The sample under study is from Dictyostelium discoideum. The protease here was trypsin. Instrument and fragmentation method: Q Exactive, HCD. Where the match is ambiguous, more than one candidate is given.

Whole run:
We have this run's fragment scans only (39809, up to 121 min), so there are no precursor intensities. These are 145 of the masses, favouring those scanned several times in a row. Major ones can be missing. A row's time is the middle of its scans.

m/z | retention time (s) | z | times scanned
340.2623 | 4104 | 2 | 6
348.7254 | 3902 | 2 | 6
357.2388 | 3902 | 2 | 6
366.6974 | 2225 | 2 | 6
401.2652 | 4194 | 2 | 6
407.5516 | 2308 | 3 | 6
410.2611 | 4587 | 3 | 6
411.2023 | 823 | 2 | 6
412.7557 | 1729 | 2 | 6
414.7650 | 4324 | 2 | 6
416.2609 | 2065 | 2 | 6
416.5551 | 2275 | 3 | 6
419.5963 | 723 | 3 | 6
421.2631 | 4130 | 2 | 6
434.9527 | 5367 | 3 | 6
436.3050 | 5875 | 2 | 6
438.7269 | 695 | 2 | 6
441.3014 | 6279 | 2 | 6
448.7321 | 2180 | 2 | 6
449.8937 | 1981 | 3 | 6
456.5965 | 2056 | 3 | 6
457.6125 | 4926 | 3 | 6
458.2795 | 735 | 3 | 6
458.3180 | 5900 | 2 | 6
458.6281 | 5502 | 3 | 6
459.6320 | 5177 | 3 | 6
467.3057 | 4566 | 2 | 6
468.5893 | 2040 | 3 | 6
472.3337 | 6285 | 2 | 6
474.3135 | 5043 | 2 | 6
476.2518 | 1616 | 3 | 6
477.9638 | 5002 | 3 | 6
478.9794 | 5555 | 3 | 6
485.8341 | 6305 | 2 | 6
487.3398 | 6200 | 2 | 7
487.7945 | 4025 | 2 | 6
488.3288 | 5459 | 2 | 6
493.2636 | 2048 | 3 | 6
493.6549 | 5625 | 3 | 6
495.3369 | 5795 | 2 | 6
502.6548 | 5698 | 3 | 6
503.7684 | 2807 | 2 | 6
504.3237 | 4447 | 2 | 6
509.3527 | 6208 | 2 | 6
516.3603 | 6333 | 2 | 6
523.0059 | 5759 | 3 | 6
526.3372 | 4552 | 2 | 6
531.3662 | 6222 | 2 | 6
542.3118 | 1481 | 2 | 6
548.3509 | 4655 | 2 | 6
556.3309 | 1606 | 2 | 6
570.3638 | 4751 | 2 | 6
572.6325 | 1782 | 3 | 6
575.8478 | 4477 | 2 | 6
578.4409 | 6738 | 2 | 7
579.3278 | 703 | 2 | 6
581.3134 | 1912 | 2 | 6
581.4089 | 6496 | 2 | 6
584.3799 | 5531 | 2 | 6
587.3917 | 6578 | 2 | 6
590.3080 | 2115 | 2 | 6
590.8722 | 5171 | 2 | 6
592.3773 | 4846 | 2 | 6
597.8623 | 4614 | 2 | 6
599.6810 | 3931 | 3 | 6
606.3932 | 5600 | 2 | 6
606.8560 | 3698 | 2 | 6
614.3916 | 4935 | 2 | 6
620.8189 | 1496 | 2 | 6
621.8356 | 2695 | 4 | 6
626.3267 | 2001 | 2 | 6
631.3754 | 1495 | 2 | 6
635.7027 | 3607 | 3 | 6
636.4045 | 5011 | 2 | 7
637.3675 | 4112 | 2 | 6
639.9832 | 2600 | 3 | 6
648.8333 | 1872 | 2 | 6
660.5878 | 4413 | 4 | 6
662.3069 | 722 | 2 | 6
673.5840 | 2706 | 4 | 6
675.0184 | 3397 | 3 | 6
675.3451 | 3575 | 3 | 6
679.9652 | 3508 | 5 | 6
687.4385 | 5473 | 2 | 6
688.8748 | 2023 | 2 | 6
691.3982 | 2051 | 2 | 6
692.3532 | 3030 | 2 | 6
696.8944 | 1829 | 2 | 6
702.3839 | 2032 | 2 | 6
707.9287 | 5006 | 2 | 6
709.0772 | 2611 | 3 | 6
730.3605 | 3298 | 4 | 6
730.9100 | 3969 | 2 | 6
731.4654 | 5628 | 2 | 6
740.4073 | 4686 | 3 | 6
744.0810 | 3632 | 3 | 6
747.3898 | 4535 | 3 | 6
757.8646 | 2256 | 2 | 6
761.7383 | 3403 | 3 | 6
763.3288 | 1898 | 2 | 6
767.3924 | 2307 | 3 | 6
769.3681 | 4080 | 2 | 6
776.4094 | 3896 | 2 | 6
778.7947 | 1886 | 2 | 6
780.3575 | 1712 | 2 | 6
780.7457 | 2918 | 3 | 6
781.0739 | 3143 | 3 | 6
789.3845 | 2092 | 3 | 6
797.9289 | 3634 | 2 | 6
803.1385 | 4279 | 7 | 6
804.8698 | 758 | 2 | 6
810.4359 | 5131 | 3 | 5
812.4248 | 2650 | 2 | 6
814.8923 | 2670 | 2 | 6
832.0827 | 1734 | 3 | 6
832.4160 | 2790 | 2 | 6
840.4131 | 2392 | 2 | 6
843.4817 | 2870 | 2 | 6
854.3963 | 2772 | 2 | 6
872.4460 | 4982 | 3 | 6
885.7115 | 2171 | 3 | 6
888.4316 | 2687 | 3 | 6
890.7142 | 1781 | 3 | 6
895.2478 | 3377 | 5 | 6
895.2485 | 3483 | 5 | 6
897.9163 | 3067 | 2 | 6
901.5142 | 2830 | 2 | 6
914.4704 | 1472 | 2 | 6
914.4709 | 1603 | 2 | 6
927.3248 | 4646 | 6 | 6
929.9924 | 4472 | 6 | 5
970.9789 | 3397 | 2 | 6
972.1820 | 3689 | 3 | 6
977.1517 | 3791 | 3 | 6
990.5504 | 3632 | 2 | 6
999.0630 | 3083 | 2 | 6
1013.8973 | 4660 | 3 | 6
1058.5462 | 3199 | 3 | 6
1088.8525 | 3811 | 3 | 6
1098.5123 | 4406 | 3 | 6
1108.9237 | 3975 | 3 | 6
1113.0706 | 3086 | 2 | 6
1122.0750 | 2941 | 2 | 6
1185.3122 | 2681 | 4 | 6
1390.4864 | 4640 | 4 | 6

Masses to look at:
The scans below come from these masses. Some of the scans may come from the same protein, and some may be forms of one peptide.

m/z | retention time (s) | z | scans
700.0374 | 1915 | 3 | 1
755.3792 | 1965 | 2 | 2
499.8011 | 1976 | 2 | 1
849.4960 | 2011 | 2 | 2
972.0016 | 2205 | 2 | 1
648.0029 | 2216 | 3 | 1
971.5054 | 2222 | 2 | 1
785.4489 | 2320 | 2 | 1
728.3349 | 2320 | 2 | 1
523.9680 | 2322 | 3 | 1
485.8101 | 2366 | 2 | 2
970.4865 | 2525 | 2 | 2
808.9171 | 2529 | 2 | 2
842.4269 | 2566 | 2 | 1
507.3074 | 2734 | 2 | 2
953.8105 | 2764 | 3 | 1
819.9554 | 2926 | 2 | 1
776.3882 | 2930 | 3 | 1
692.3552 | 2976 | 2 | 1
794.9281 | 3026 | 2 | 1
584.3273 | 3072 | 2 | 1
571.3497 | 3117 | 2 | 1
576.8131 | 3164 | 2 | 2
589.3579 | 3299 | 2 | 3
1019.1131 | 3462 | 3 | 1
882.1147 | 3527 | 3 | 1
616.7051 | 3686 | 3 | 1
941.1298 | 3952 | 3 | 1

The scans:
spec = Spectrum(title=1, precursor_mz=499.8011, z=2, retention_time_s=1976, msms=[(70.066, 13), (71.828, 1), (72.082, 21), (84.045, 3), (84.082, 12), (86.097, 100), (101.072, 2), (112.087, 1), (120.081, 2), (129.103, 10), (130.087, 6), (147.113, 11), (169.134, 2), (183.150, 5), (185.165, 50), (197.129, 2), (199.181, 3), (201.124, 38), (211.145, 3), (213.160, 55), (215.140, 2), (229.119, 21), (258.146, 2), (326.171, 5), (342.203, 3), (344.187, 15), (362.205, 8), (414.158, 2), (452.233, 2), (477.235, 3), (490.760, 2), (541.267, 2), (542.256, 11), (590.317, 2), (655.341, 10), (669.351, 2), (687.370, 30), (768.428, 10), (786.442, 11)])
What each peak is: 147.11 [y(1) +K], 362.21 [y(3) +SQ], 477.24 [y(4) +D], 590.32 [y(5) +L], 687.37 [y(6) +P], 344.19 [y(6)^2], 786.44 [y(7) +V], 213.16 [b(2) +IV], 129.10 [y(1)-H2O], 130.09 [y(1)-NH3], 258.15 [y(2)-NH3], 768.43 [y(7)-H2O], 185.17 [a(2)], 169.13 [internal-VP-CO], 183.15 [internal-PL-CO], 197.13 [internal-VP], 201.12 [internal-LD-CO], 211.15 [internal-PL], 229.12 [internal-LD], 326.17 [internal-PLD], 541.27 [internal-PLDSQ], 70.07 [imm(P)], 72.08 [imm(V)], 84.05 [imm(Q-NH3)], 84.08 [imm(K-NH3)], 86.10 [imm(L/I)], 101.07 [imm(Q)]
Leading candidate: IVVPLDSQK
Certainty: near certain, 99%
Source protein: RNA-binding region RNP-1 domain-containing protein (DDB_G0279539, B0G128)

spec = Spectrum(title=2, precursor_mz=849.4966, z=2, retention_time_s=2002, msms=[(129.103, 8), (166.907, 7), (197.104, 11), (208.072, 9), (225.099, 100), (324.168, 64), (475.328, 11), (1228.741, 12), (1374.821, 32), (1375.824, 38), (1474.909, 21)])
What each peak is: 475.33 [y(4)], 1374.82 [y(12)], 225.10 [b(2) +SH], 324.17 [b(3) +V], 129.10 [y(1)-H2O], 197.10 [a(2)], 1375.82 [y(12) M+1]
Leading candidate: SHVFSIIARPDSLKK
Certainty: toss-up, 60%
Source protein: Protein DD3-3 (DD3-3, Q58A42), if the peptide is right

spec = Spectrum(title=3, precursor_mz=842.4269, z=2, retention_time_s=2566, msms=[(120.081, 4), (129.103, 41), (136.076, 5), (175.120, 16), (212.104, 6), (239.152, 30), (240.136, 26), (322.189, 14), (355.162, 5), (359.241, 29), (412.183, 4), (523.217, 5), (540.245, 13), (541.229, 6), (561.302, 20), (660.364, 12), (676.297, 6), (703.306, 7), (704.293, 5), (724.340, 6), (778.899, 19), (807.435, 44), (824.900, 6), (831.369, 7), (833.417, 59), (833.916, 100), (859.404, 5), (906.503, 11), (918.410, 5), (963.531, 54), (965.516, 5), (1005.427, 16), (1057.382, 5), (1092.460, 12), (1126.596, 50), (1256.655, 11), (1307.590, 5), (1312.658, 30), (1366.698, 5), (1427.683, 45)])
What each peak is: 175.12 [y(1) +R], 359.24 [y(3) +IA], 561.30 [y(5) +SD], 660.36 [y(6) +V], 807.44 [y(7) +F], 906.50 [y(8) +V], 963.53 [y(9) +G], 1126.60 [y(10) +Y], 1312.66 [y(12) +GE], 1427.68 [y(13) +D], 239.15 [b(2)-H2O], 240.14 [b(2)-NH3], 355.16 [b(3)-NH3], 412.18 [b(4)-NH3], 540.25 [b(5)-H2O], 541.23 [b(5)-NH3], 703.31 [b(6)-H2O], 704.29 [b(6)-NH3], 859.40 [b(8)-H2O], 1307.59 [b(12)-H2O], 833.42 [prec-H2O^2], 833.92 [prec-NH3^2], 120.08 [imm(F)], 136.08 [imm(Y)]
Leading candidate: QKDGEYGVFVSDIAR
Certainty: near certain, 99%
Source protein: RNA-binding region RNP-1 domain-containing protein (DDB_G0279539, B0G128)

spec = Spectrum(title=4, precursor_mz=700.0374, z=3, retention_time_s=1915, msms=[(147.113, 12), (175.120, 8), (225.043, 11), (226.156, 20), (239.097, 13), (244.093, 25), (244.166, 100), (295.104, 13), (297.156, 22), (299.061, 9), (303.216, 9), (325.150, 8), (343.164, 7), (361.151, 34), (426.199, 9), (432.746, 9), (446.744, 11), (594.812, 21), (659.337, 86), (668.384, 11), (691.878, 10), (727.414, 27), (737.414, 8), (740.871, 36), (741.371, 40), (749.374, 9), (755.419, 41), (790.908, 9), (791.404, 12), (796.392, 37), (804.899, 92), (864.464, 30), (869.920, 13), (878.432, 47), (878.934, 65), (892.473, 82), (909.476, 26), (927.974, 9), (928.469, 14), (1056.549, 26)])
What each peak is: 147.11 [y(1) +K], 244.17 [y(2) +P], 668.38 [b(6)], 755.42 [b(7) +S], 892.47 [b(8) +H], 446.74 [b(8)^2], 594.81 [b(11)^2 +PAQ], 659.34 [b(12)^2 +E], 740.87 [b(13)^2 +Y], 804.90 [b(14)^2 +Q], 878.43 [b(15)^2 +F], 927.97 [b(16)^2 +V], 226.16 [y(2)-H2O], 737.41 [b(7)-H2O], 796.39 [b(14)-NH3^2], 869.92 [b(15)-NH3^2], 297.16 [internal-PAQ], 426.20 [internal-PAQE], 741.37 [b(13)^2 M+1], 878.93 [b(15)^2 M+1], 928.47 [b(16)^2 M+1]
Leading candidate: RGNIVQSHPAQEYQFVPK
Certainty: near certain, 99%
Source protein: Protein DD3-3 (DD3-3, Q58A42)

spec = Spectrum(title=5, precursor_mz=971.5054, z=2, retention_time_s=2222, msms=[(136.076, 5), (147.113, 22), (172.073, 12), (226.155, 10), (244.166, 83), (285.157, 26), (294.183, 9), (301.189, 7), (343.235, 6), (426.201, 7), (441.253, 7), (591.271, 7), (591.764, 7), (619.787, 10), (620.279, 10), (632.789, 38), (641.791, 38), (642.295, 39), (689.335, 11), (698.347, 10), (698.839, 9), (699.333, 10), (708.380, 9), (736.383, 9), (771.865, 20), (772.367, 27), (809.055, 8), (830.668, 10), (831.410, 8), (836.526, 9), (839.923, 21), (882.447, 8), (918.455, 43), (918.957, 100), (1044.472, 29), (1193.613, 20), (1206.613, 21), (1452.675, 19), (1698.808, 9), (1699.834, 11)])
Relative to scan 4, this peptide measures about 156.09 Da lighter. Shared peaks include that scan's y(1) and y(2). Moved by the same mass: scan 4's b(8) to 736.38 (b(7) here).
What each peak is: 147.11 [y(1) +K], 244.17 [y(2) +P], 343.24 [y(3) +V], 1206.61 [y(10)], 172.07 [b(2) +GN], 285.16 [b(3) +I], 736.38 [b(7)], 1452.68 [b(13)], 1698.81 [b(15) +FV], 226.16 [y(2)-H2O], 708.38 [a(7)], 426.20 [internal-PAQE], 136.08 [imm(Y)]
Leading candidate: GNIVQSHPAQEYQFVPK
Certainty: very likely, 90%
Source protein: Protein DD3-3 (DD3-3, Q58A42)

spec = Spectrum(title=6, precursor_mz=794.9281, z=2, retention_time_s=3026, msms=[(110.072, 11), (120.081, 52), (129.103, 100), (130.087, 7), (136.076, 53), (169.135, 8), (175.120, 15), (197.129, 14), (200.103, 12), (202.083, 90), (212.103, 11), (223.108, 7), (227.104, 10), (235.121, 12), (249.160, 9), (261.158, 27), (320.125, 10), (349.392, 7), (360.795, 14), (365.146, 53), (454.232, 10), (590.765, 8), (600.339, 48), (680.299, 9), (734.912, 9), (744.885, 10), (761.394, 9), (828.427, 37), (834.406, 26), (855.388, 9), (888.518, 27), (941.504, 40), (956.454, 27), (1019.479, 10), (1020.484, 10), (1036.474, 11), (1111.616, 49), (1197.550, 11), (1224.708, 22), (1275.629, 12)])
What each peak is: 261.16 [y(2) +NK], 600.34 [y(5) +PEI], 828.43 [y(7) +NN], 941.50 [y(8) +I], 1111.62 [y(10) +GL], 1224.71 [y(11) +L], 202.08 [b(2) +SN], 365.15 [b(3) +Y], 129.10 [y(1)-H2O], 130.09 [y(1)-NH3], 212.10 [internal-NP], 227.10 [internal-PE], 454.23 [internal-NPEI], 136.08 [imm(Y)]
Leading candidate: SNYLGLINNPEINK
Certainty: near certain, 99%
Source protein: Serine palmitoyltransferase 1 (sptA, Q55FL5)

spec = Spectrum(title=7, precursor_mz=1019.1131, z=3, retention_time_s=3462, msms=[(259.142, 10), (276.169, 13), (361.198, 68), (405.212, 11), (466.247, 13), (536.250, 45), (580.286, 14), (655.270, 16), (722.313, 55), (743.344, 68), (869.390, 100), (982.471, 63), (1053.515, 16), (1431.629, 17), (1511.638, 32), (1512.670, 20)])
What each peak is: 276.17 [y(2) +TR], 405.21 [y(3) +E], 536.25 [y(4) +M], 722.31 [y(6) +AD], 869.39 [y(7) +F], 982.47 [y(8) +L], 1053.52 [y(9) +A], 1511.64 [y(13)], 466.25 [b(4)], 580.29 [b(5) +N], 743.34 [b(6) +Y], 259.14 [y(2)-NH3]
Leading candidate: TLNHNYPMTDDELNDDNALFADMETR
Certainty: very likely, 90%
Source protein: Protein DD3-3 (DD3-3, Q58A42)

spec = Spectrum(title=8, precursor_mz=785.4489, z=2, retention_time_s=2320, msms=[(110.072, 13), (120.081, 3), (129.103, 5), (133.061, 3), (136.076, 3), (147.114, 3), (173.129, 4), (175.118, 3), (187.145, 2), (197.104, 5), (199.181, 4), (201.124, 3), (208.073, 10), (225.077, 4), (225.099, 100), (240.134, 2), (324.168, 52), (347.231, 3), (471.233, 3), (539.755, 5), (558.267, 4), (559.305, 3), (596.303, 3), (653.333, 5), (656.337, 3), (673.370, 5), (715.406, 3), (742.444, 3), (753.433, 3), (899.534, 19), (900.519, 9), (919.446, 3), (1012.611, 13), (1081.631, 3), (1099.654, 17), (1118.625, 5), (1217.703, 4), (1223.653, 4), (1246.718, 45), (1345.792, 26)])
What each peak is: 147.11 [y(1) +K], 347.23 [y(3) +SL], 559.31 [y(5) +PD], 715.41 [y(6) +R], 899.53 [y(8) +IA], 1012.61 [y(9) +I], 1099.65 [y(10) +S], 1246.72 [y(11) +F], 1345.79 [y(12) +V], 225.10 [b(2) +SH], 324.17 [b(3) +V], 471.23 [b(4) +F], 558.27 [b(5) +S], 1223.65 [b(11)], 129.10 [y(1)-H2O], 1081.63 [y(10)-H2O], 653.33 [b(6)-H2O], 197.10 [a(2)], 173.13 [internal-SI-CO], 201.12 [internal-SI], 110.07 [imm(H)], 120.08 [imm(F)]
Leading candidate: SHVFSIIARPDSLK
Certainty: near certain, 99%
Source protein: Protein DD3-3 (DD3-3, Q58A42)

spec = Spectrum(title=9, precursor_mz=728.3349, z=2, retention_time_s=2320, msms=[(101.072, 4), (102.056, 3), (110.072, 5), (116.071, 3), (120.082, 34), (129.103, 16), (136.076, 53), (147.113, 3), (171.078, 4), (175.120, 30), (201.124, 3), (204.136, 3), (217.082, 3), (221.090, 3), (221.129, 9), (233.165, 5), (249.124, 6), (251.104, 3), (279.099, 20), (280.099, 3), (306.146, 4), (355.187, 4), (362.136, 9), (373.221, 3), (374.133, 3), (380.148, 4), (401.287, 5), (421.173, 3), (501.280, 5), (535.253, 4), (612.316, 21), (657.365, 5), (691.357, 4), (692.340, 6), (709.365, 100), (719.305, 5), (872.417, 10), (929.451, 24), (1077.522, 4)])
What each peak is: 175.12 [y(1) +R], 612.32 [y(5)], 709.37 [y(6) +P], 355.19 [y(6)^2], 929.45 [y(8) +GY], 279.10 [b(2) +YD], 380.15 [b(3) +T], 691.36 [y(6)-H2O], 692.34 [y(6)-NH3], 362.14 [b(3)-H2O], 251.10 [a(2)], 217.08 [internal-DT], 221.13 [internal-TF-CO], 249.12 [internal-TF], 306.15 [internal-TFG], 421.17 [internal-DTFG], 535.25 [internal-PPPQD], 101.07 [imm(Q)], 120.08 [imm(F)], 136.08 [imm(Y)]
Leading candidate: YDTFGYPPPQDR
Certainty: near certain, 99%
Source protein: RNA-binding region RNP-1 domain-containing protein (DDB_G0279539, B0G128)

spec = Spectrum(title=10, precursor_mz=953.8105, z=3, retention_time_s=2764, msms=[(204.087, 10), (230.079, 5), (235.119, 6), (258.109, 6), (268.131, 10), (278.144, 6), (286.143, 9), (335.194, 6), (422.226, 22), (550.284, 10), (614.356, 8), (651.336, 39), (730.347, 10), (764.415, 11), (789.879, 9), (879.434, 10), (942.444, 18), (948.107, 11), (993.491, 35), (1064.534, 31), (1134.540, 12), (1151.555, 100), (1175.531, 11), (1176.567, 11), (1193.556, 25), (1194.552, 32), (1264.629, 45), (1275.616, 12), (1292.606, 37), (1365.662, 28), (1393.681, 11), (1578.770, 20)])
What each peak is: 335.19 [y(3) +STK], 422.23 [y(4) +S], 550.28 [y(5) +Q], 651.34 [y(6) +T], 764.42 [y(7) +I], 879.43 [y(8) +D], 993.49 [y(9) +N], 1064.53 [y(10) +A], 1151.56 [y(11) +S], 1264.63 [y(12) +I], 1365.66 [y(13) +T], 258.11 [b(3) +AAD], 1193.56 [b(11)], 1292.61 [b(12) +V], 1393.68 [b(13) +T], 1134.54 [y(11)-NH3], 1175.53 [b(11)-H2O], 789.88 [b(15)-NH3^2], 948.11 [prec-NH3^3], 230.08 [internal-ND], 1194.55 [b(11) M+1]
Leading candidate: AADTEYIRDGTVTTTISANDITQSSTK
Certainty: near certain, 99%
Source protein: Protein DD3-3 (DD3-3, Q58A42)

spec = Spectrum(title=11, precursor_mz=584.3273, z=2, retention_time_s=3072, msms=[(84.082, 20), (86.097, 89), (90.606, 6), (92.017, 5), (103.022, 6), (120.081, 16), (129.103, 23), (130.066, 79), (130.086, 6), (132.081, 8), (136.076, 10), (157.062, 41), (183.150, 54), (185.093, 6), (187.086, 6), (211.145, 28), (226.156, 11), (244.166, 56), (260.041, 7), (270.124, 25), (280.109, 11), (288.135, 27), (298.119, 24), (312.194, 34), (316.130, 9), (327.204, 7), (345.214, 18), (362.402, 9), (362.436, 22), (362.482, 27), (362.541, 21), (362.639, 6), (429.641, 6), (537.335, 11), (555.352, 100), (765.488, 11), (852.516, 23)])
What each peak is: 244.17 [y(2) +PK], 345.21 [y(3) +T], 555.35 [y(5) +PL], 765.49 [y(7) +PI], 852.52 [y(8) +S], 316.13 [b(2) +EW], 129.10 [y(1)-H2O], 130.09 [y(1)-NH3], 226.16 [y(2)-H2O], 327.20 [y(3)-H2O], 298.12 [b(2)-H2O], 288.14 [a(2)], 183.15 [internal-PI-CO], 185.09 [internal-SP], 211.15 [internal-PI], 312.19 [internal-PLT], 84.08 [imm(K-NH3)], 86.10 [imm(L/I)]
Leading candidate: EWSPIPLTPK
Certainty: near certain, 99%
Source protein: Serine palmitoyltransferase 1 (sptA, Q55FL5)

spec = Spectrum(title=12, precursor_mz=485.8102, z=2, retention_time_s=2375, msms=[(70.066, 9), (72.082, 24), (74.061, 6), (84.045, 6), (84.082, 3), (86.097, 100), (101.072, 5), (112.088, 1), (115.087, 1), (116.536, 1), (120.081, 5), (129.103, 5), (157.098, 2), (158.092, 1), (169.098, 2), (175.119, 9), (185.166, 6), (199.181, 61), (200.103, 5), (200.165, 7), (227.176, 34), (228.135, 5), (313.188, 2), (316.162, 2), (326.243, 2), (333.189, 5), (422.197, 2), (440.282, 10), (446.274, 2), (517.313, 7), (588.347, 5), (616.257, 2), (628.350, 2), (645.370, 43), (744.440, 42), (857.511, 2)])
What each peak is: 175.12 [y(1) +R], 333.19 [y(3) +GT], 446.27 [y(4) +L], 517.31 [y(5) +A], 588.35 [y(6) +A], 645.37 [y(7) +G], 744.44 [y(8) +V], 227.18 [b(2) +LL], 326.24 [b(3) +V], 158.09 [y(1)-NH3], 316.16 [y(3)-NH3], 628.35 [y(7)-NH3], 199.18 [a(2)], 129.10 [internal-VG-CO], 157.10 [internal-VG], 200.10 [internal-GAA], 228.14 [internal-VGA], 313.19 [internal-GAAL], 72.08 [imm(V)], 74.06 [imm(T)], 86.10 [imm(L/I)], 112.09 [imm(R-NH3)]
Leading candidate: LLVGAALGTR
Certainty: near certain, 99%
Source protein: Inosine-5'-monophosphate dehydrogenase (impdh, Q54QQ0)

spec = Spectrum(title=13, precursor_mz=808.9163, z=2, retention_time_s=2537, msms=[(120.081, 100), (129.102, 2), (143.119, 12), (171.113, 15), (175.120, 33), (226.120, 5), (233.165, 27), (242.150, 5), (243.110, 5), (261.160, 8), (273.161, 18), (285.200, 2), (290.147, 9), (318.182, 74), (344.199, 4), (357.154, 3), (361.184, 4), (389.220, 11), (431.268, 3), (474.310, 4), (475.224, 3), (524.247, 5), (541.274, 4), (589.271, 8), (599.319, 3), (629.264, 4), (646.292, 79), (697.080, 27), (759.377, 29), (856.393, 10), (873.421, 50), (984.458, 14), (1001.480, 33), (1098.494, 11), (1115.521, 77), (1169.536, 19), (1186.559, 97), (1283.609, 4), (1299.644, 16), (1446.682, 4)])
What each peak is: 175.12 [y(1) +R], 290.15 [y(2) +D], 361.18 [y(3) +A], 475.22 [y(4) +N], 589.27 [y(5) +N], 646.29 [y(6) +G], 759.38 [y(7) +I], 873.42 [y(8) +N], 1001.48 [y(9) +Q], 1115.52 [y(10) +N], 1186.56 [y(11) +A], 1299.64 [y(12) +I], 171.11 [b(2) +GL], 318.18 [b(3) +F], 431.27 [b(4) +I], 629.26 [y(6)-NH3], 856.39 [y(8)-NH3], 984.46 [y(9)-NH3], 1098.49 [y(10)-NH3], 1169.54 [y(11)-NH3], 599.32 [b(6)-NH3], 143.12 [a(2)], 233.17 [internal-LF-CO], 243.11 [internal-NQ], 261.16 [internal-LF], 357.15 [internal-NQN], 120.08 [imm(F)]
Leading candidate: GLFIANQNIGNNADR
Certainty: near certain, 99%
Source protein: Protein DD3-3 (DD3-3, Q58A42)

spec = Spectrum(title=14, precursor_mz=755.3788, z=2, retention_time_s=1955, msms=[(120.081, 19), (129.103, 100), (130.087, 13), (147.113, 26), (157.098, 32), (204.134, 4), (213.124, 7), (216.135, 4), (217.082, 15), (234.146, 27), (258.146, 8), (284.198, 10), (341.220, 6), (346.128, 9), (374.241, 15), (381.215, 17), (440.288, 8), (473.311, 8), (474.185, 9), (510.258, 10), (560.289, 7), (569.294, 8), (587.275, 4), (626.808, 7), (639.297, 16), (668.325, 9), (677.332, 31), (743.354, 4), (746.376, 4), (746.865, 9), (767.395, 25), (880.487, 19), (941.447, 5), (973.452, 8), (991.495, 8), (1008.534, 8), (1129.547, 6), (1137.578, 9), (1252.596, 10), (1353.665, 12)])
What each peak is: 147.11 [y(1) +K], 234.15 [y(2) +S], 381.22 [y(3) +F], 510.26 [y(4) +E], 639.30 [y(5) +E], 767.40 [y(6) +K], 880.49 [y(7) +L], 1008.53 [y(8) +Q], 1137.58 [y(9) +E], 569.29 [y(9)^2], 1252.60 [y(10) +D], 626.81 [y(10)^2], 1353.67 [y(11) +T], 677.33 [y(11)^2], 157.10 [b(2) +GV], 258.15 [b(3) +T], 743.35 [b(7)], 1129.55 [b(10) +KEE], 130.09 [y(1)-NH3], 216.14 [y(2)-H2O], 560.29 [y(9)-H2O^2], 668.33 [y(11)-H2O^2], 129.10 [a(2)], 746.38 [prec-H2O^2], 746.87 [prec-NH3^2], 217.08 [internal-TD], 346.13 [internal-TDE], 474.19 [internal-TDEQ], 120.08 [imm(F)]
Leading candidate: GVTDEQLKEEFSK
Certainty: near certain, 99%
Source protein: RNA-binding region RNP-1 domain-containing protein (DDB_G0279539, B0G128)

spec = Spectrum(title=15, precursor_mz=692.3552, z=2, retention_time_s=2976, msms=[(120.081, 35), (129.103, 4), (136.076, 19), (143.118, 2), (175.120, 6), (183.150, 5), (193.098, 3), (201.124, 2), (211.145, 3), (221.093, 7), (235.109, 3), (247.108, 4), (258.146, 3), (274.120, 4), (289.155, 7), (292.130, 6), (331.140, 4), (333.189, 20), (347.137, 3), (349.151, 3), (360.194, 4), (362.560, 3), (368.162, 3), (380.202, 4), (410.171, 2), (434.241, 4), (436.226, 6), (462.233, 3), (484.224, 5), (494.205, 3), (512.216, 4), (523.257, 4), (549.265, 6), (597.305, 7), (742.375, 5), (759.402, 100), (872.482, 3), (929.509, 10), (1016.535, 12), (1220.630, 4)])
What each peak is: 175.12 [y(1) +R], 333.19 [y(3) +TG], 549.27 [y(5) +TD], 759.40 [y(7) +PI], 380.20 [y(7)^2], 872.48 [y(8) +I], 929.51 [y(9) +G], 1016.54 [y(10) +S], 1220.63 [y(12) +GF], 221.09 [b(2) +YG], 368.16 [b(3) +F], 512.22 [b(5) +SG], 742.38 [y(7)-NH3], 494.21 [b(5)-H2O], 193.10 [a(2)], 484.22 [a(5)], 183.15 [internal-IP-CO], 211.15 [internal-IP], 235.11 [internal-FS], 258.15 [internal-SGI], 274.12 [internal-GFS-H2O], 292.13 [internal-GFS], 349.15 [internal-GFSG], 120.08 [imm(F)], 136.08 [imm(Y)]
Leading candidate: YGFSGIPITDTGR
Certainty: near certain, 99%
Source protein: Inosine-5'-monophosphate dehydrogenase (impdh, Q54QQ0)

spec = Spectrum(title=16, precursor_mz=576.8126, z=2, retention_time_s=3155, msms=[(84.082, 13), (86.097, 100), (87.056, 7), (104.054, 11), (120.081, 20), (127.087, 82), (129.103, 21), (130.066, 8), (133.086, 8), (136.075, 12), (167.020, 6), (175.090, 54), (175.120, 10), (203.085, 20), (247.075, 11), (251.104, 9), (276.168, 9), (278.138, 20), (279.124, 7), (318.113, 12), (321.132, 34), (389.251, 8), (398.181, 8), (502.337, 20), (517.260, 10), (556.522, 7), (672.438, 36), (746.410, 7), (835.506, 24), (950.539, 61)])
What each peak is: 175.12 [y(1) +R], 276.17 [y(2) +T], 389.25 [y(3) +L], 502.34 [y(4) +L], 672.44 [y(6) +GL], 835.51 [y(7) +Y], 950.54 [y(8) +D], 203.09 [b(2) +AM], 318.11 [b(3) +D], 175.09 [a(2)], 247.08 [internal-MD], 86.10 [imm(L/I)], 104.05 [imm(M)], 136.08 [imm(Y)]
Leading candidate: AMDYGLLLTR
Certainty: near certain, 99%
Source protein: Serine palmitoyltransferase 1 (sptA, Q55FL5)

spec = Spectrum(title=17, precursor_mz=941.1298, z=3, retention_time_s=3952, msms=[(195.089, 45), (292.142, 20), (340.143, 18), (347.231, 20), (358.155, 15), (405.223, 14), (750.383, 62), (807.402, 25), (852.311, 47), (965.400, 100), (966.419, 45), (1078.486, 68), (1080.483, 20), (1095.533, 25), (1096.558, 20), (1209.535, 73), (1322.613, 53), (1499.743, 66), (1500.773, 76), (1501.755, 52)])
What each peak is: 347.23 [y(3) +SLK], 1095.53 [y(10)], 1499.74 [y(14)], 750.38 [y(14)^2], 195.09 [b(2) +HG], 358.16 [b(3) +Y], 852.31 [b(7)], 965.40 [b(8) +L], 1078.49 [b(9) +I], 1209.54 [b(10) +M], 1322.61 [b(11) +L], 340.14 [b(3)-H2O], 292.14 [internal-PGH], 405.22 [internal-LPGH]
Leading candidate: HGYTYDDLIMLPGHINFSADDVSLK
Certainty: very likely, 90%
Source protein: Inosine-5'-monophosphate dehydrogenase (impdh, Q54QQ0)

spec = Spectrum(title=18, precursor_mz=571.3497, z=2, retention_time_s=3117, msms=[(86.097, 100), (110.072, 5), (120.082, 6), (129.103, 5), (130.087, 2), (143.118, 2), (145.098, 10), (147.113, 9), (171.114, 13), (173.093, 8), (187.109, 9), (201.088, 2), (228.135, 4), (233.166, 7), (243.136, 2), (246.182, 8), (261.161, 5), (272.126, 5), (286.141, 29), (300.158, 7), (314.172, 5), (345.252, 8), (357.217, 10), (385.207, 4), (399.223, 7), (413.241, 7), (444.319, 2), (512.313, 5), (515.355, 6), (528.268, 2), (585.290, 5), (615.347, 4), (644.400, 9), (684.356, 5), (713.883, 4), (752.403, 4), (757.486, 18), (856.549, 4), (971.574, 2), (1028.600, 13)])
What each peak is: 147.11 [y(1) +K], 246.18 [y(2) +V], 345.25 [y(3) +V], 444.32 [y(4) +V], 515.36 [y(5) +A], 644.40 [y(6) +E], 757.49 [y(7) +L], 856.55 [y(8) +V], 971.57 [y(9) +D], 1028.60 [y(10) +G], 171.11 [b(2) +IG], 286.14 [b(3) +D], 385.21 [b(4) +V], 129.10 [y(1)-H2O], 130.09 [y(1)-NH3], 143.12 [a(2)], 357.22 [a(4)], 173.09 [internal-EA-CO], 201.09 [internal-EA], 243.14 [internal-LE], 272.13 [internal-GDV], 300.16 [internal-EAV], 314.17 [internal-LEA], 399.22 [internal-EAVV], 413.24 [internal-VLEA], 86.10 [imm(L/I)]
Leading candidate: IGDVLEAVVVK
Certainty: near certain, 99%
Source protein: RNA-binding region RNP-1 domain-containing protein (DDB_G0279539, B0G128)

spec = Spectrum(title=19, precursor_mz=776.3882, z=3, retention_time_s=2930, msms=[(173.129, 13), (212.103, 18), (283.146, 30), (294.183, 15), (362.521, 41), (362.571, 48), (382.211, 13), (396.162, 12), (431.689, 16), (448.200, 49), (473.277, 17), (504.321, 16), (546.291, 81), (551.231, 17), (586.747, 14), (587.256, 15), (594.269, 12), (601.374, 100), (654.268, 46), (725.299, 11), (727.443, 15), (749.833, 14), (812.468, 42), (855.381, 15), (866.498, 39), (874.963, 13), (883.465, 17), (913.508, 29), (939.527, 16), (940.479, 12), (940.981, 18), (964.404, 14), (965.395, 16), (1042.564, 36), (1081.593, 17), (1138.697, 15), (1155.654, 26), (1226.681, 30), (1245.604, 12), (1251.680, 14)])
What each peak is: 294.18 [y(2) +FK], 504.32 [y(4) +PL], 601.37 [y(5) +P], 812.47 [y(7) +PN], 913.51 [y(8) +T], 1042.56 [y(9) +E], 1155.65 [y(10) +I], 1226.68 [y(11) +A], 874.96 [y(16)^2], 940.48 [y(17)^2 +M], 448.20 [b(3) +FYH], 964.40 [b(8)], 551.23 [b(9)^2 +H], 586.75 [b(10)^2 +A], 749.83 [b(13)-NH3^2], 855.38 [b(15)-NH3^2], 283.15 [a(2)], 212.10 [internal-PN], 940.98 [y(17)^2 M+1]
Leading candidate: FYHMADAQHAIETPNPPLFK
Certainty: near certain, 99%
Source protein: RNA-binding region RNP-1 domain-containing protein (DDB_G0279539, B0G128)

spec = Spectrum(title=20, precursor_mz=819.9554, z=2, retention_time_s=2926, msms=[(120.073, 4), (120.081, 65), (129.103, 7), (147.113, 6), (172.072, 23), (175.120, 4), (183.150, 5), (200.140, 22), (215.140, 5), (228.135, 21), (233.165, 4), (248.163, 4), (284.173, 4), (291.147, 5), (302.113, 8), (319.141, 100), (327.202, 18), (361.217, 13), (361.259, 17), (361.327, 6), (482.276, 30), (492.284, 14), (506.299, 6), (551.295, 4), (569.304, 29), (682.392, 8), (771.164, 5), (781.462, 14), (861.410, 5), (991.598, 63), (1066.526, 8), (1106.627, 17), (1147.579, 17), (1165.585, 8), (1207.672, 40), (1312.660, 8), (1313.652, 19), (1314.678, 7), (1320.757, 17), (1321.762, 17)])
What each peak is: 147.11 [y(1) +K], 284.17 [y(2) +H], 482.28 [y(4) +PT], 569.30 [y(5) +S], 682.39 [y(6) +L], 781.46 [y(7) +V], 991.60 [y(9) +PI], 1106.63 [y(10) +D], 1207.67 [y(11) +T], 1320.76 [y(12) +I], 172.07 [b(2) +NG], 319.14 [b(3) +F], 129.10 [y(1)-H2O], 551.30 [y(5)-H2O], 302.11 [b(3)-NH3], 291.15 [a(3)], 215.14 [internal-IT], 120.08 [imm(F)], 1321.76 [y(12) M+1]
Leading candidate: NGFITDPIVLSPTHK
Certainty: near certain, 99%
Source protein: Inosine-5'-monophosphate dehydrogenase (impdh, Q54QQ0)

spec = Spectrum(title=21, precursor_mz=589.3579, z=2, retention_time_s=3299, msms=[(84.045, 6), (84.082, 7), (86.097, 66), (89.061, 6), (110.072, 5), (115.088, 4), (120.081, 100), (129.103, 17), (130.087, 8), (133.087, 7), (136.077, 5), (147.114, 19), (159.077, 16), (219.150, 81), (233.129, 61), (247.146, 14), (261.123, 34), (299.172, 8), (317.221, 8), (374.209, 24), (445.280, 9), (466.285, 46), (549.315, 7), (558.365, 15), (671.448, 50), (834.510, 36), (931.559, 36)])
What each peak is: 147.11 [y(1) +K], 317.22 [y(3) +GI], 445.28 [y(4) +Q], 558.37 [y(5) +I], 671.45 [y(6) +L], 834.51 [y(7) +Y], 931.56 [y(8) +P], 466.29 [y(8)^2], 247.15 [b(2) +FV], 129.10 [y(1)-H2O], 130.09 [y(1)-NH3], 219.15 [a(2)], 233.13 [internal-PY-CO], 261.12 [internal-PY], 299.17 [internal-IQG], 374.21 [internal-PYL], 84.05 [imm(Q-NH3)], 84.08 [imm(K-NH3)], 86.10 [imm(L/I)], 120.08 [imm(F)], 136.08 [imm(Y)]
Leading candidate: FVPYLIQGIK
Certainty: near certain, 99%
Source protein: Inosine-5'-monophosphate dehydrogenase (impdh, Q54QQ0)

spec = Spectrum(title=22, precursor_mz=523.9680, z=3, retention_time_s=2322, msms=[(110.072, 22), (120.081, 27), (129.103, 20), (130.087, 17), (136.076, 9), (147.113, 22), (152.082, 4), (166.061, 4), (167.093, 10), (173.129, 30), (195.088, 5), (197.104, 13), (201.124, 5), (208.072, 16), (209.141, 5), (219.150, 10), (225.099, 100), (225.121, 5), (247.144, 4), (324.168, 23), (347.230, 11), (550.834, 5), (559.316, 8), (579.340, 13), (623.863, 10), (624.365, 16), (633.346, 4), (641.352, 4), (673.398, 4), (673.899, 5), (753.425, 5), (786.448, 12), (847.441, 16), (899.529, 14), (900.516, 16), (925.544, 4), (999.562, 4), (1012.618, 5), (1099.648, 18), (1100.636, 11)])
Same neutral mass as scan 8, at another charge and at about the same time. Shared peaks include that scan's b(2), b(3), y(1), y(3), y(5), y(8), y(9) and y(10).
What each peak is: 147.11 [y(1) +K], 347.23 [y(3) +SL], 559.32 [y(5) +PD], 786.45 [y(7) +AR], 899.53 [y(8) +I], 1012.62 [y(9) +I], 1099.65 [y(10) +S], 623.86 [y(11)^2 +F], 673.40 [y(12)^2 +V], 225.10 [b(2) +SH], 324.17 [b(3) +V], 129.10 [y(1)-H2O], 130.09 [y(1)-NH3], 197.10 [a(2)], 173.13 [internal-SI-CO], 201.12 [internal-SI], 219.15 [internal-VF-CO], 247.14 [internal-VF], 110.07 [imm(H)], 120.08 [imm(F)], 673.90 [y(12)^2 M+1]
Leading candidate: SHVFSIIARPDSLK
Certainty: near certain, 99%
Source protein: Protein DD3-3 (DD3-3, Q58A42)

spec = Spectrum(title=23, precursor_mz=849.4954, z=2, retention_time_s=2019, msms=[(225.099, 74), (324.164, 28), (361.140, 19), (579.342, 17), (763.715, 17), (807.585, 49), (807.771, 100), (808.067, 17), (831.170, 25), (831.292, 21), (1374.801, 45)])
Compared with scan 8, this peptide measures about 128.09 Da heavier. The peaks in common include scan 8's b(2) and b(3). Moved by the same mass: that scan's y(11) to 1374.80 (y(12) here).
What each peak is: 1374.80 [y(12)], 225.10 [b(2) +SH], 324.16 [b(3) +V]
Leading candidate: SHVFSIIARPDSLKK
Certainty: toss-up, 60%
Source protein: Protein DD3-3 (DD3-3, Q58A42), if the peptide is right

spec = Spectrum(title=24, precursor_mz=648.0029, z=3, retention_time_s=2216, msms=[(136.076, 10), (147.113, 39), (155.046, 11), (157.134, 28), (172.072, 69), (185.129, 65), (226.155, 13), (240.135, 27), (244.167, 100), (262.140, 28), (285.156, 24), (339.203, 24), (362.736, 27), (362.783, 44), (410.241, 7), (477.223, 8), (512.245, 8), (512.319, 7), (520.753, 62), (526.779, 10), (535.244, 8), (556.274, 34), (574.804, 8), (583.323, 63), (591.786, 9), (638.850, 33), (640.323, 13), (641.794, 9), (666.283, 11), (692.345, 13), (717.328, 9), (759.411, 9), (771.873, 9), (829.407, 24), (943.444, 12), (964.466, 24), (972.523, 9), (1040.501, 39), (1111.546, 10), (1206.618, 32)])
The same neutral mass as scan 5, in a different charge state and at about the same time. The peaks in common include scan 5's b(2), b(3), y(1), y(2) and y(10).
What each peak is: 147.11 [y(1) +K], 244.17 [y(2) +P], 1206.62 [y(10)], 172.07 [b(2) +GN], 285.16 [b(3) +I], 226.16 [y(2)-H2O], 155.05 [b(2)-NH3], 136.08 [imm(Y)]
Leading candidate: GNIVQSHPAQEYQFVPK
Certainty: very likely, 90%
Source protein: Protein DD3-3 (DD3-3, Q58A42)
Probably co-isolated: LAAPNHWMLDK/2 at m/z 648.34, with 185.13 [b(2)], 262.14 [y(2)], 692.35 [y(5)], 829.41 [y(6)], 943.44 [y(7)], 1040.50 [y(8)]

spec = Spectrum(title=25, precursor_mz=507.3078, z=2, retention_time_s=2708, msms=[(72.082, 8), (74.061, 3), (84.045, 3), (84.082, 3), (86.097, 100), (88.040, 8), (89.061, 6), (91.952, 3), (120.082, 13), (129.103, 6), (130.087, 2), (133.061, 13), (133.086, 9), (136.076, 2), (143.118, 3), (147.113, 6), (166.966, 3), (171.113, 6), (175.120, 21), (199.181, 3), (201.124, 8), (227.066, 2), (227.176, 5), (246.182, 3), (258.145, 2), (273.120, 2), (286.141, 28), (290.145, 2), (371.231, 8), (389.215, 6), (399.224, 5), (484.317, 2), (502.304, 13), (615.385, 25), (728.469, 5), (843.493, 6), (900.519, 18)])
What each peak is: 175.12 [y(1) +R], 290.15 [y(2) +D], 389.22 [y(3) +V], 502.30 [y(4) +I], 615.39 [y(5) +I], 728.47 [y(6) +I], 843.49 [y(7) +D], 900.52 [y(8) +G], 171.11 [b(2) +IG], 286.14 [b(3) +D], 399.22 [b(4) +I], 273.12 [y(2)-NH3], 143.12 [a(2)], 258.15 [a(3)], 371.23 [a(4)], 199.18 [internal-II-CO], 227.18 [internal-II], 72.08 [imm(V)], 86.10 [imm(L/I)], 88.04 [imm(D)]
Leading candidate: IGDIIIVDR
Certainty: near certain, 99%
Source protein: Serine palmitoyltransferase 1 (sptA, Q55FL5)

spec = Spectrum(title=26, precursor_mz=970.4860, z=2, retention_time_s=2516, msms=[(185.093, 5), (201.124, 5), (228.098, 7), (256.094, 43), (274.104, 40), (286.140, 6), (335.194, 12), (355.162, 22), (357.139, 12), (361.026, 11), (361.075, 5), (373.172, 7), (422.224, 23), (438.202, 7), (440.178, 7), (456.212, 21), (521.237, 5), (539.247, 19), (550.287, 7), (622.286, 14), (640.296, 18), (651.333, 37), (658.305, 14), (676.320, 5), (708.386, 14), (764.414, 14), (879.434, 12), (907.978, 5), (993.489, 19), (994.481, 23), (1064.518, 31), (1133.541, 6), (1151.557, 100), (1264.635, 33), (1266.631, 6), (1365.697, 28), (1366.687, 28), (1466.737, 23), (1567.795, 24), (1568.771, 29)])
Compared with scan 10, this peptide measures about 919.45 Da lighter. Recurring here: that scan's y(5), y(6), y(7), y(8), y(9), y(10), y(11) and y(12). Moved by the same mass: scan 10's b(11) to 274.10 (b(3) here).
What each peak is: 335.19 [y(3) +STK], 422.22 [y(4) +S], 550.29 [y(5) +Q], 651.33 [y(6) +T], 764.41 [y(7) +I], 879.43 [y(8) +D], 993.49 [y(9) +N], 1064.52 [y(10) +A], 1151.56 [y(11) +S], 1264.64 [y(12) +I], 1365.70 [y(13) +T], 1466.74 [y(14) +T], 1567.80 [y(15) +T], 274.10 [b(3) +DGT], 373.17 [b(4) +V], 676.32 [b(7) +TTT], 1133.54 [y(11)-H2O], 256.09 [b(3)-H2O], 355.16 [b(4)-H2O], 456.21 [b(5)-H2O], 658.31 [b(7)-H2O], 201.12 [internal-TV]
Leading candidate: DGTVTTTISANDITQSSTK
Certainty: near certain, 99%
Source protein: Protein DD3-3 (DD3-3, Q58A42)

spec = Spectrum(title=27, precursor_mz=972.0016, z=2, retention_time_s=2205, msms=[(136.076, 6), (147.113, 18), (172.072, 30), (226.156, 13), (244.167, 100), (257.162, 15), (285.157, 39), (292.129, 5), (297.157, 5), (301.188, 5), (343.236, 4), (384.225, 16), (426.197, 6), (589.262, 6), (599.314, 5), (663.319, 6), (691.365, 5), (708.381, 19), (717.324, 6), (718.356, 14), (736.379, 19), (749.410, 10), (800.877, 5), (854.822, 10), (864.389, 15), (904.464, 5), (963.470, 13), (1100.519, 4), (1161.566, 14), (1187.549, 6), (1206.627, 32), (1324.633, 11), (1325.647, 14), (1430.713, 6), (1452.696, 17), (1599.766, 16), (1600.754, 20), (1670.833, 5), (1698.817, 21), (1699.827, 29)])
What each peak is: 147.11 [y(1) +K], 244.17 [y(2) +P], 343.24 [y(3) +V], 1206.63 [y(10)], 1430.71 [y(12) +SH], 172.07 [b(2) +GN], 285.16 [b(3) +I], 384.23 [b(4) +V], 599.31 [b(6) +QS], 736.38 [b(7) +H], 904.46 [b(9) +PA], 1161.57 [b(11) +QE], 1324.63 [b(12) +Y], 1452.70 [b(13) +Q], 1599.77 [b(14) +F], 1698.82 [b(15) +V], 226.16 [y(2)-H2O], 718.36 [b(7)-H2O], 257.16 [a(3)], 708.38 [a(7)], 1670.83 [a(15)], 292.13 [internal-YQ], 297.16 [internal-PAQ], 426.20 [internal-PAQE], 589.26 [internal-PAQEY], 717.32 [internal-PAQEYQ], 136.08 [imm(Y)], 1325.65 [b(12) M+1], 1699.83 [b(15) M+1]
Leading candidate: GNIVQSHPAQEYQFVPK selected as M+1
Certainty: near certain, 99%
Source protein: Protein DD3-3 (DD3-3, Q58A42)

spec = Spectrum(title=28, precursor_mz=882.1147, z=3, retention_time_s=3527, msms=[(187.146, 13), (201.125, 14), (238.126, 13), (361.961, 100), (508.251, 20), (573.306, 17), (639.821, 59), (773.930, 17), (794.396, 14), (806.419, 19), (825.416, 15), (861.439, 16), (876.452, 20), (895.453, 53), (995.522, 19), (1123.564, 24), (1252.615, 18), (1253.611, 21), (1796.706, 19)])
What each peak is: 794.40 [y(7)], 895.45 [y(8) +T], 1123.56 [y(10) +EV], 1252.62 [y(11) +E], 508.25 [b(4)], 639.82 [b(11)^2], 201.13 [y(2)-NH3], 573.31 [b(10)-H2O^2], 1253.61 [y(11) M+1]
Leading candidate: TYSRPSITKEDIEEVTSLFNDAK selected as M+1
Certainty: very likely, 90%
Source protein: RuvB-like helicase (rvb1, Q54C28)

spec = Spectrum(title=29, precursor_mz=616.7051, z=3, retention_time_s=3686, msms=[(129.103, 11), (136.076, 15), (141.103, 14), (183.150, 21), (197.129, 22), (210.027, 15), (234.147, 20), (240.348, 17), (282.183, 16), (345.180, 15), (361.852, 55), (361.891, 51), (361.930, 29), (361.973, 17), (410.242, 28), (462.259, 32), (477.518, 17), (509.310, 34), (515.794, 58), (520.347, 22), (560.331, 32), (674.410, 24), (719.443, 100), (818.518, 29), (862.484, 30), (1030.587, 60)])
What each peak is: 234.15 [y(2) +SK], 462.26 [y(4) +VE], 674.41 [y(6) +LV], 862.48 [y(8) +ST], 1030.59 [y(10) +PA], 515.79 [y(10)^2], 197.13 [b(2) +VP], 520.35 [b(5) +IPI], 719.44 [b(7) +AQ], 818.52 [b(8) +V], 129.10 [y(1)-H2O], 345.18 [y(3)-H2O], 282.18 [internal-PIA], 410.24 [internal-PIAQ], 509.31 [internal-PIAQV]
Leading candidate: VPIPIAQVPASTLVVESK
Certainty: very likely, 90%
Source protein: Uncharacterized protein DDB_G0286393 (DDB_G0286393, Q54LV6)

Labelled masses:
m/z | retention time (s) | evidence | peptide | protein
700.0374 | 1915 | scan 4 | RGNIVQSHPAQEYQFVPK | DD3-3
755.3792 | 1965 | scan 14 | GVTDEQLKEEFSK | RNA-binding region RNP-1 domain-containing protein (B0G128)
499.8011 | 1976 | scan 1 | IVVPLDSQK | RNA-binding region RNP-1 domain-containing protein (B0G128)
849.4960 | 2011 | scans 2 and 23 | SHVFSIIARPDSLKK (uncertain) | DD3-3, if the peptide is right
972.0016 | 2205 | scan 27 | GNIVQSHPAQEYQFVPK selected as M+1 | DD3-3
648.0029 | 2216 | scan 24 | GNIVQSHPAQEYQFVPK | DD3-3
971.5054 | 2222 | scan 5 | GNIVQSHPAQEYQFVPK | DD3-3
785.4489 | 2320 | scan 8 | SHVFSIIARPDSLK | DD3-3
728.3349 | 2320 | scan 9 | YDTFGYPPPQDR | RNA-binding region RNP-1 domain-containing protein (B0G128)
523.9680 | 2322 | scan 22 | SHVFSIIARPDSLK | DD3-3
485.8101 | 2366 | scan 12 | LLVGAALGTR | impdh
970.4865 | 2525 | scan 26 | DGTVTTTISANDITQSSTK | DD3-3
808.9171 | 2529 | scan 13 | GLFIANQNIGNNADR | DD3-3
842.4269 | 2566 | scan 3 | QKDGEYGVFVSDIAR | RNA-binding region RNP-1 domain-containing protein (B0G128)
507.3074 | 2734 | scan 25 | IGDIIIVDR | sptA
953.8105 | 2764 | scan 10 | AADTEYIRDGTVTTTISANDITQSSTK | DD3-3
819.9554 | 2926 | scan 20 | NGFITDPIVLSPTHK | impdh
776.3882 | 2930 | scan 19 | FYHMADAQHAIETPNPPLFK | RNA-binding region RNP-1 domain-containing protein (B0G128)
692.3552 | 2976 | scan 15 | YGFSGIPITDTGR | impdh
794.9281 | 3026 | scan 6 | SNYLGLINNPEINK | sptA
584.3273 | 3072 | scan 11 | EWSPIPLTPK | sptA
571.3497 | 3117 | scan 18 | IGDVLEAVVVK | RNA-binding region RNP-1 domain-containing protein (B0G128)
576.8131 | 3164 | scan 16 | AMDYGLLLTR | sptA
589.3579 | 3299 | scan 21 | FVPYLIQGIK | impdh
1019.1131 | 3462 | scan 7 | TLNHNYPMTDDELNDDNALFADMETR | DD3-3
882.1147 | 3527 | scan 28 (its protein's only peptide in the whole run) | TYSRPSITKEDIEEVTSLFNDAK selected as M+1 | rvb1 (rests on one peptide)
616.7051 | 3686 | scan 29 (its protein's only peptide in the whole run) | VPIPIAQVPASTLVVESK | DDB_G0286393 (rests on one peptide)
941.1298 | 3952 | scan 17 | HGYTYDDLIMLPGHINFSADDVSLK | impdh

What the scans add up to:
- Scans 1, 3, 9, 14, 18 and 19: 6 peptides of RNA-binding region RNP-1 domain-containing protein (DDB_G0279539, B0G128). These scans cover residues 5-43, 58-77, 207-215 and 343-354 of its 373 residues.
- Scans 4, 5, 7, 8, 10, 13, 22, 24, 26 and 27: 7 peptides of Protein DD3-3 (DD3-3, Q58A42). These scans cover residues 104-130, 157-171, 373-386, 399-416 and 458-483 of its 616 residues. Scans 2 and 23 may belong here too.
- Scans 6, 11, 16 and 25: 4 peptides of Serine palmitoyltransferase 1 (sptA, Q55FL5). These scans cover residues 64-73, 108-121, 183-191 and 424-433 of its 479 residues.
- Scans 12, 15, 17, 20 and 21: 5 peptides of Inosine-5'-monophosphate dehydrogenase (impdh, Q54QQ0). These scans cover residues 34-58, 118-132, 143-155, 247-256 and 457-466 of its 515 residues.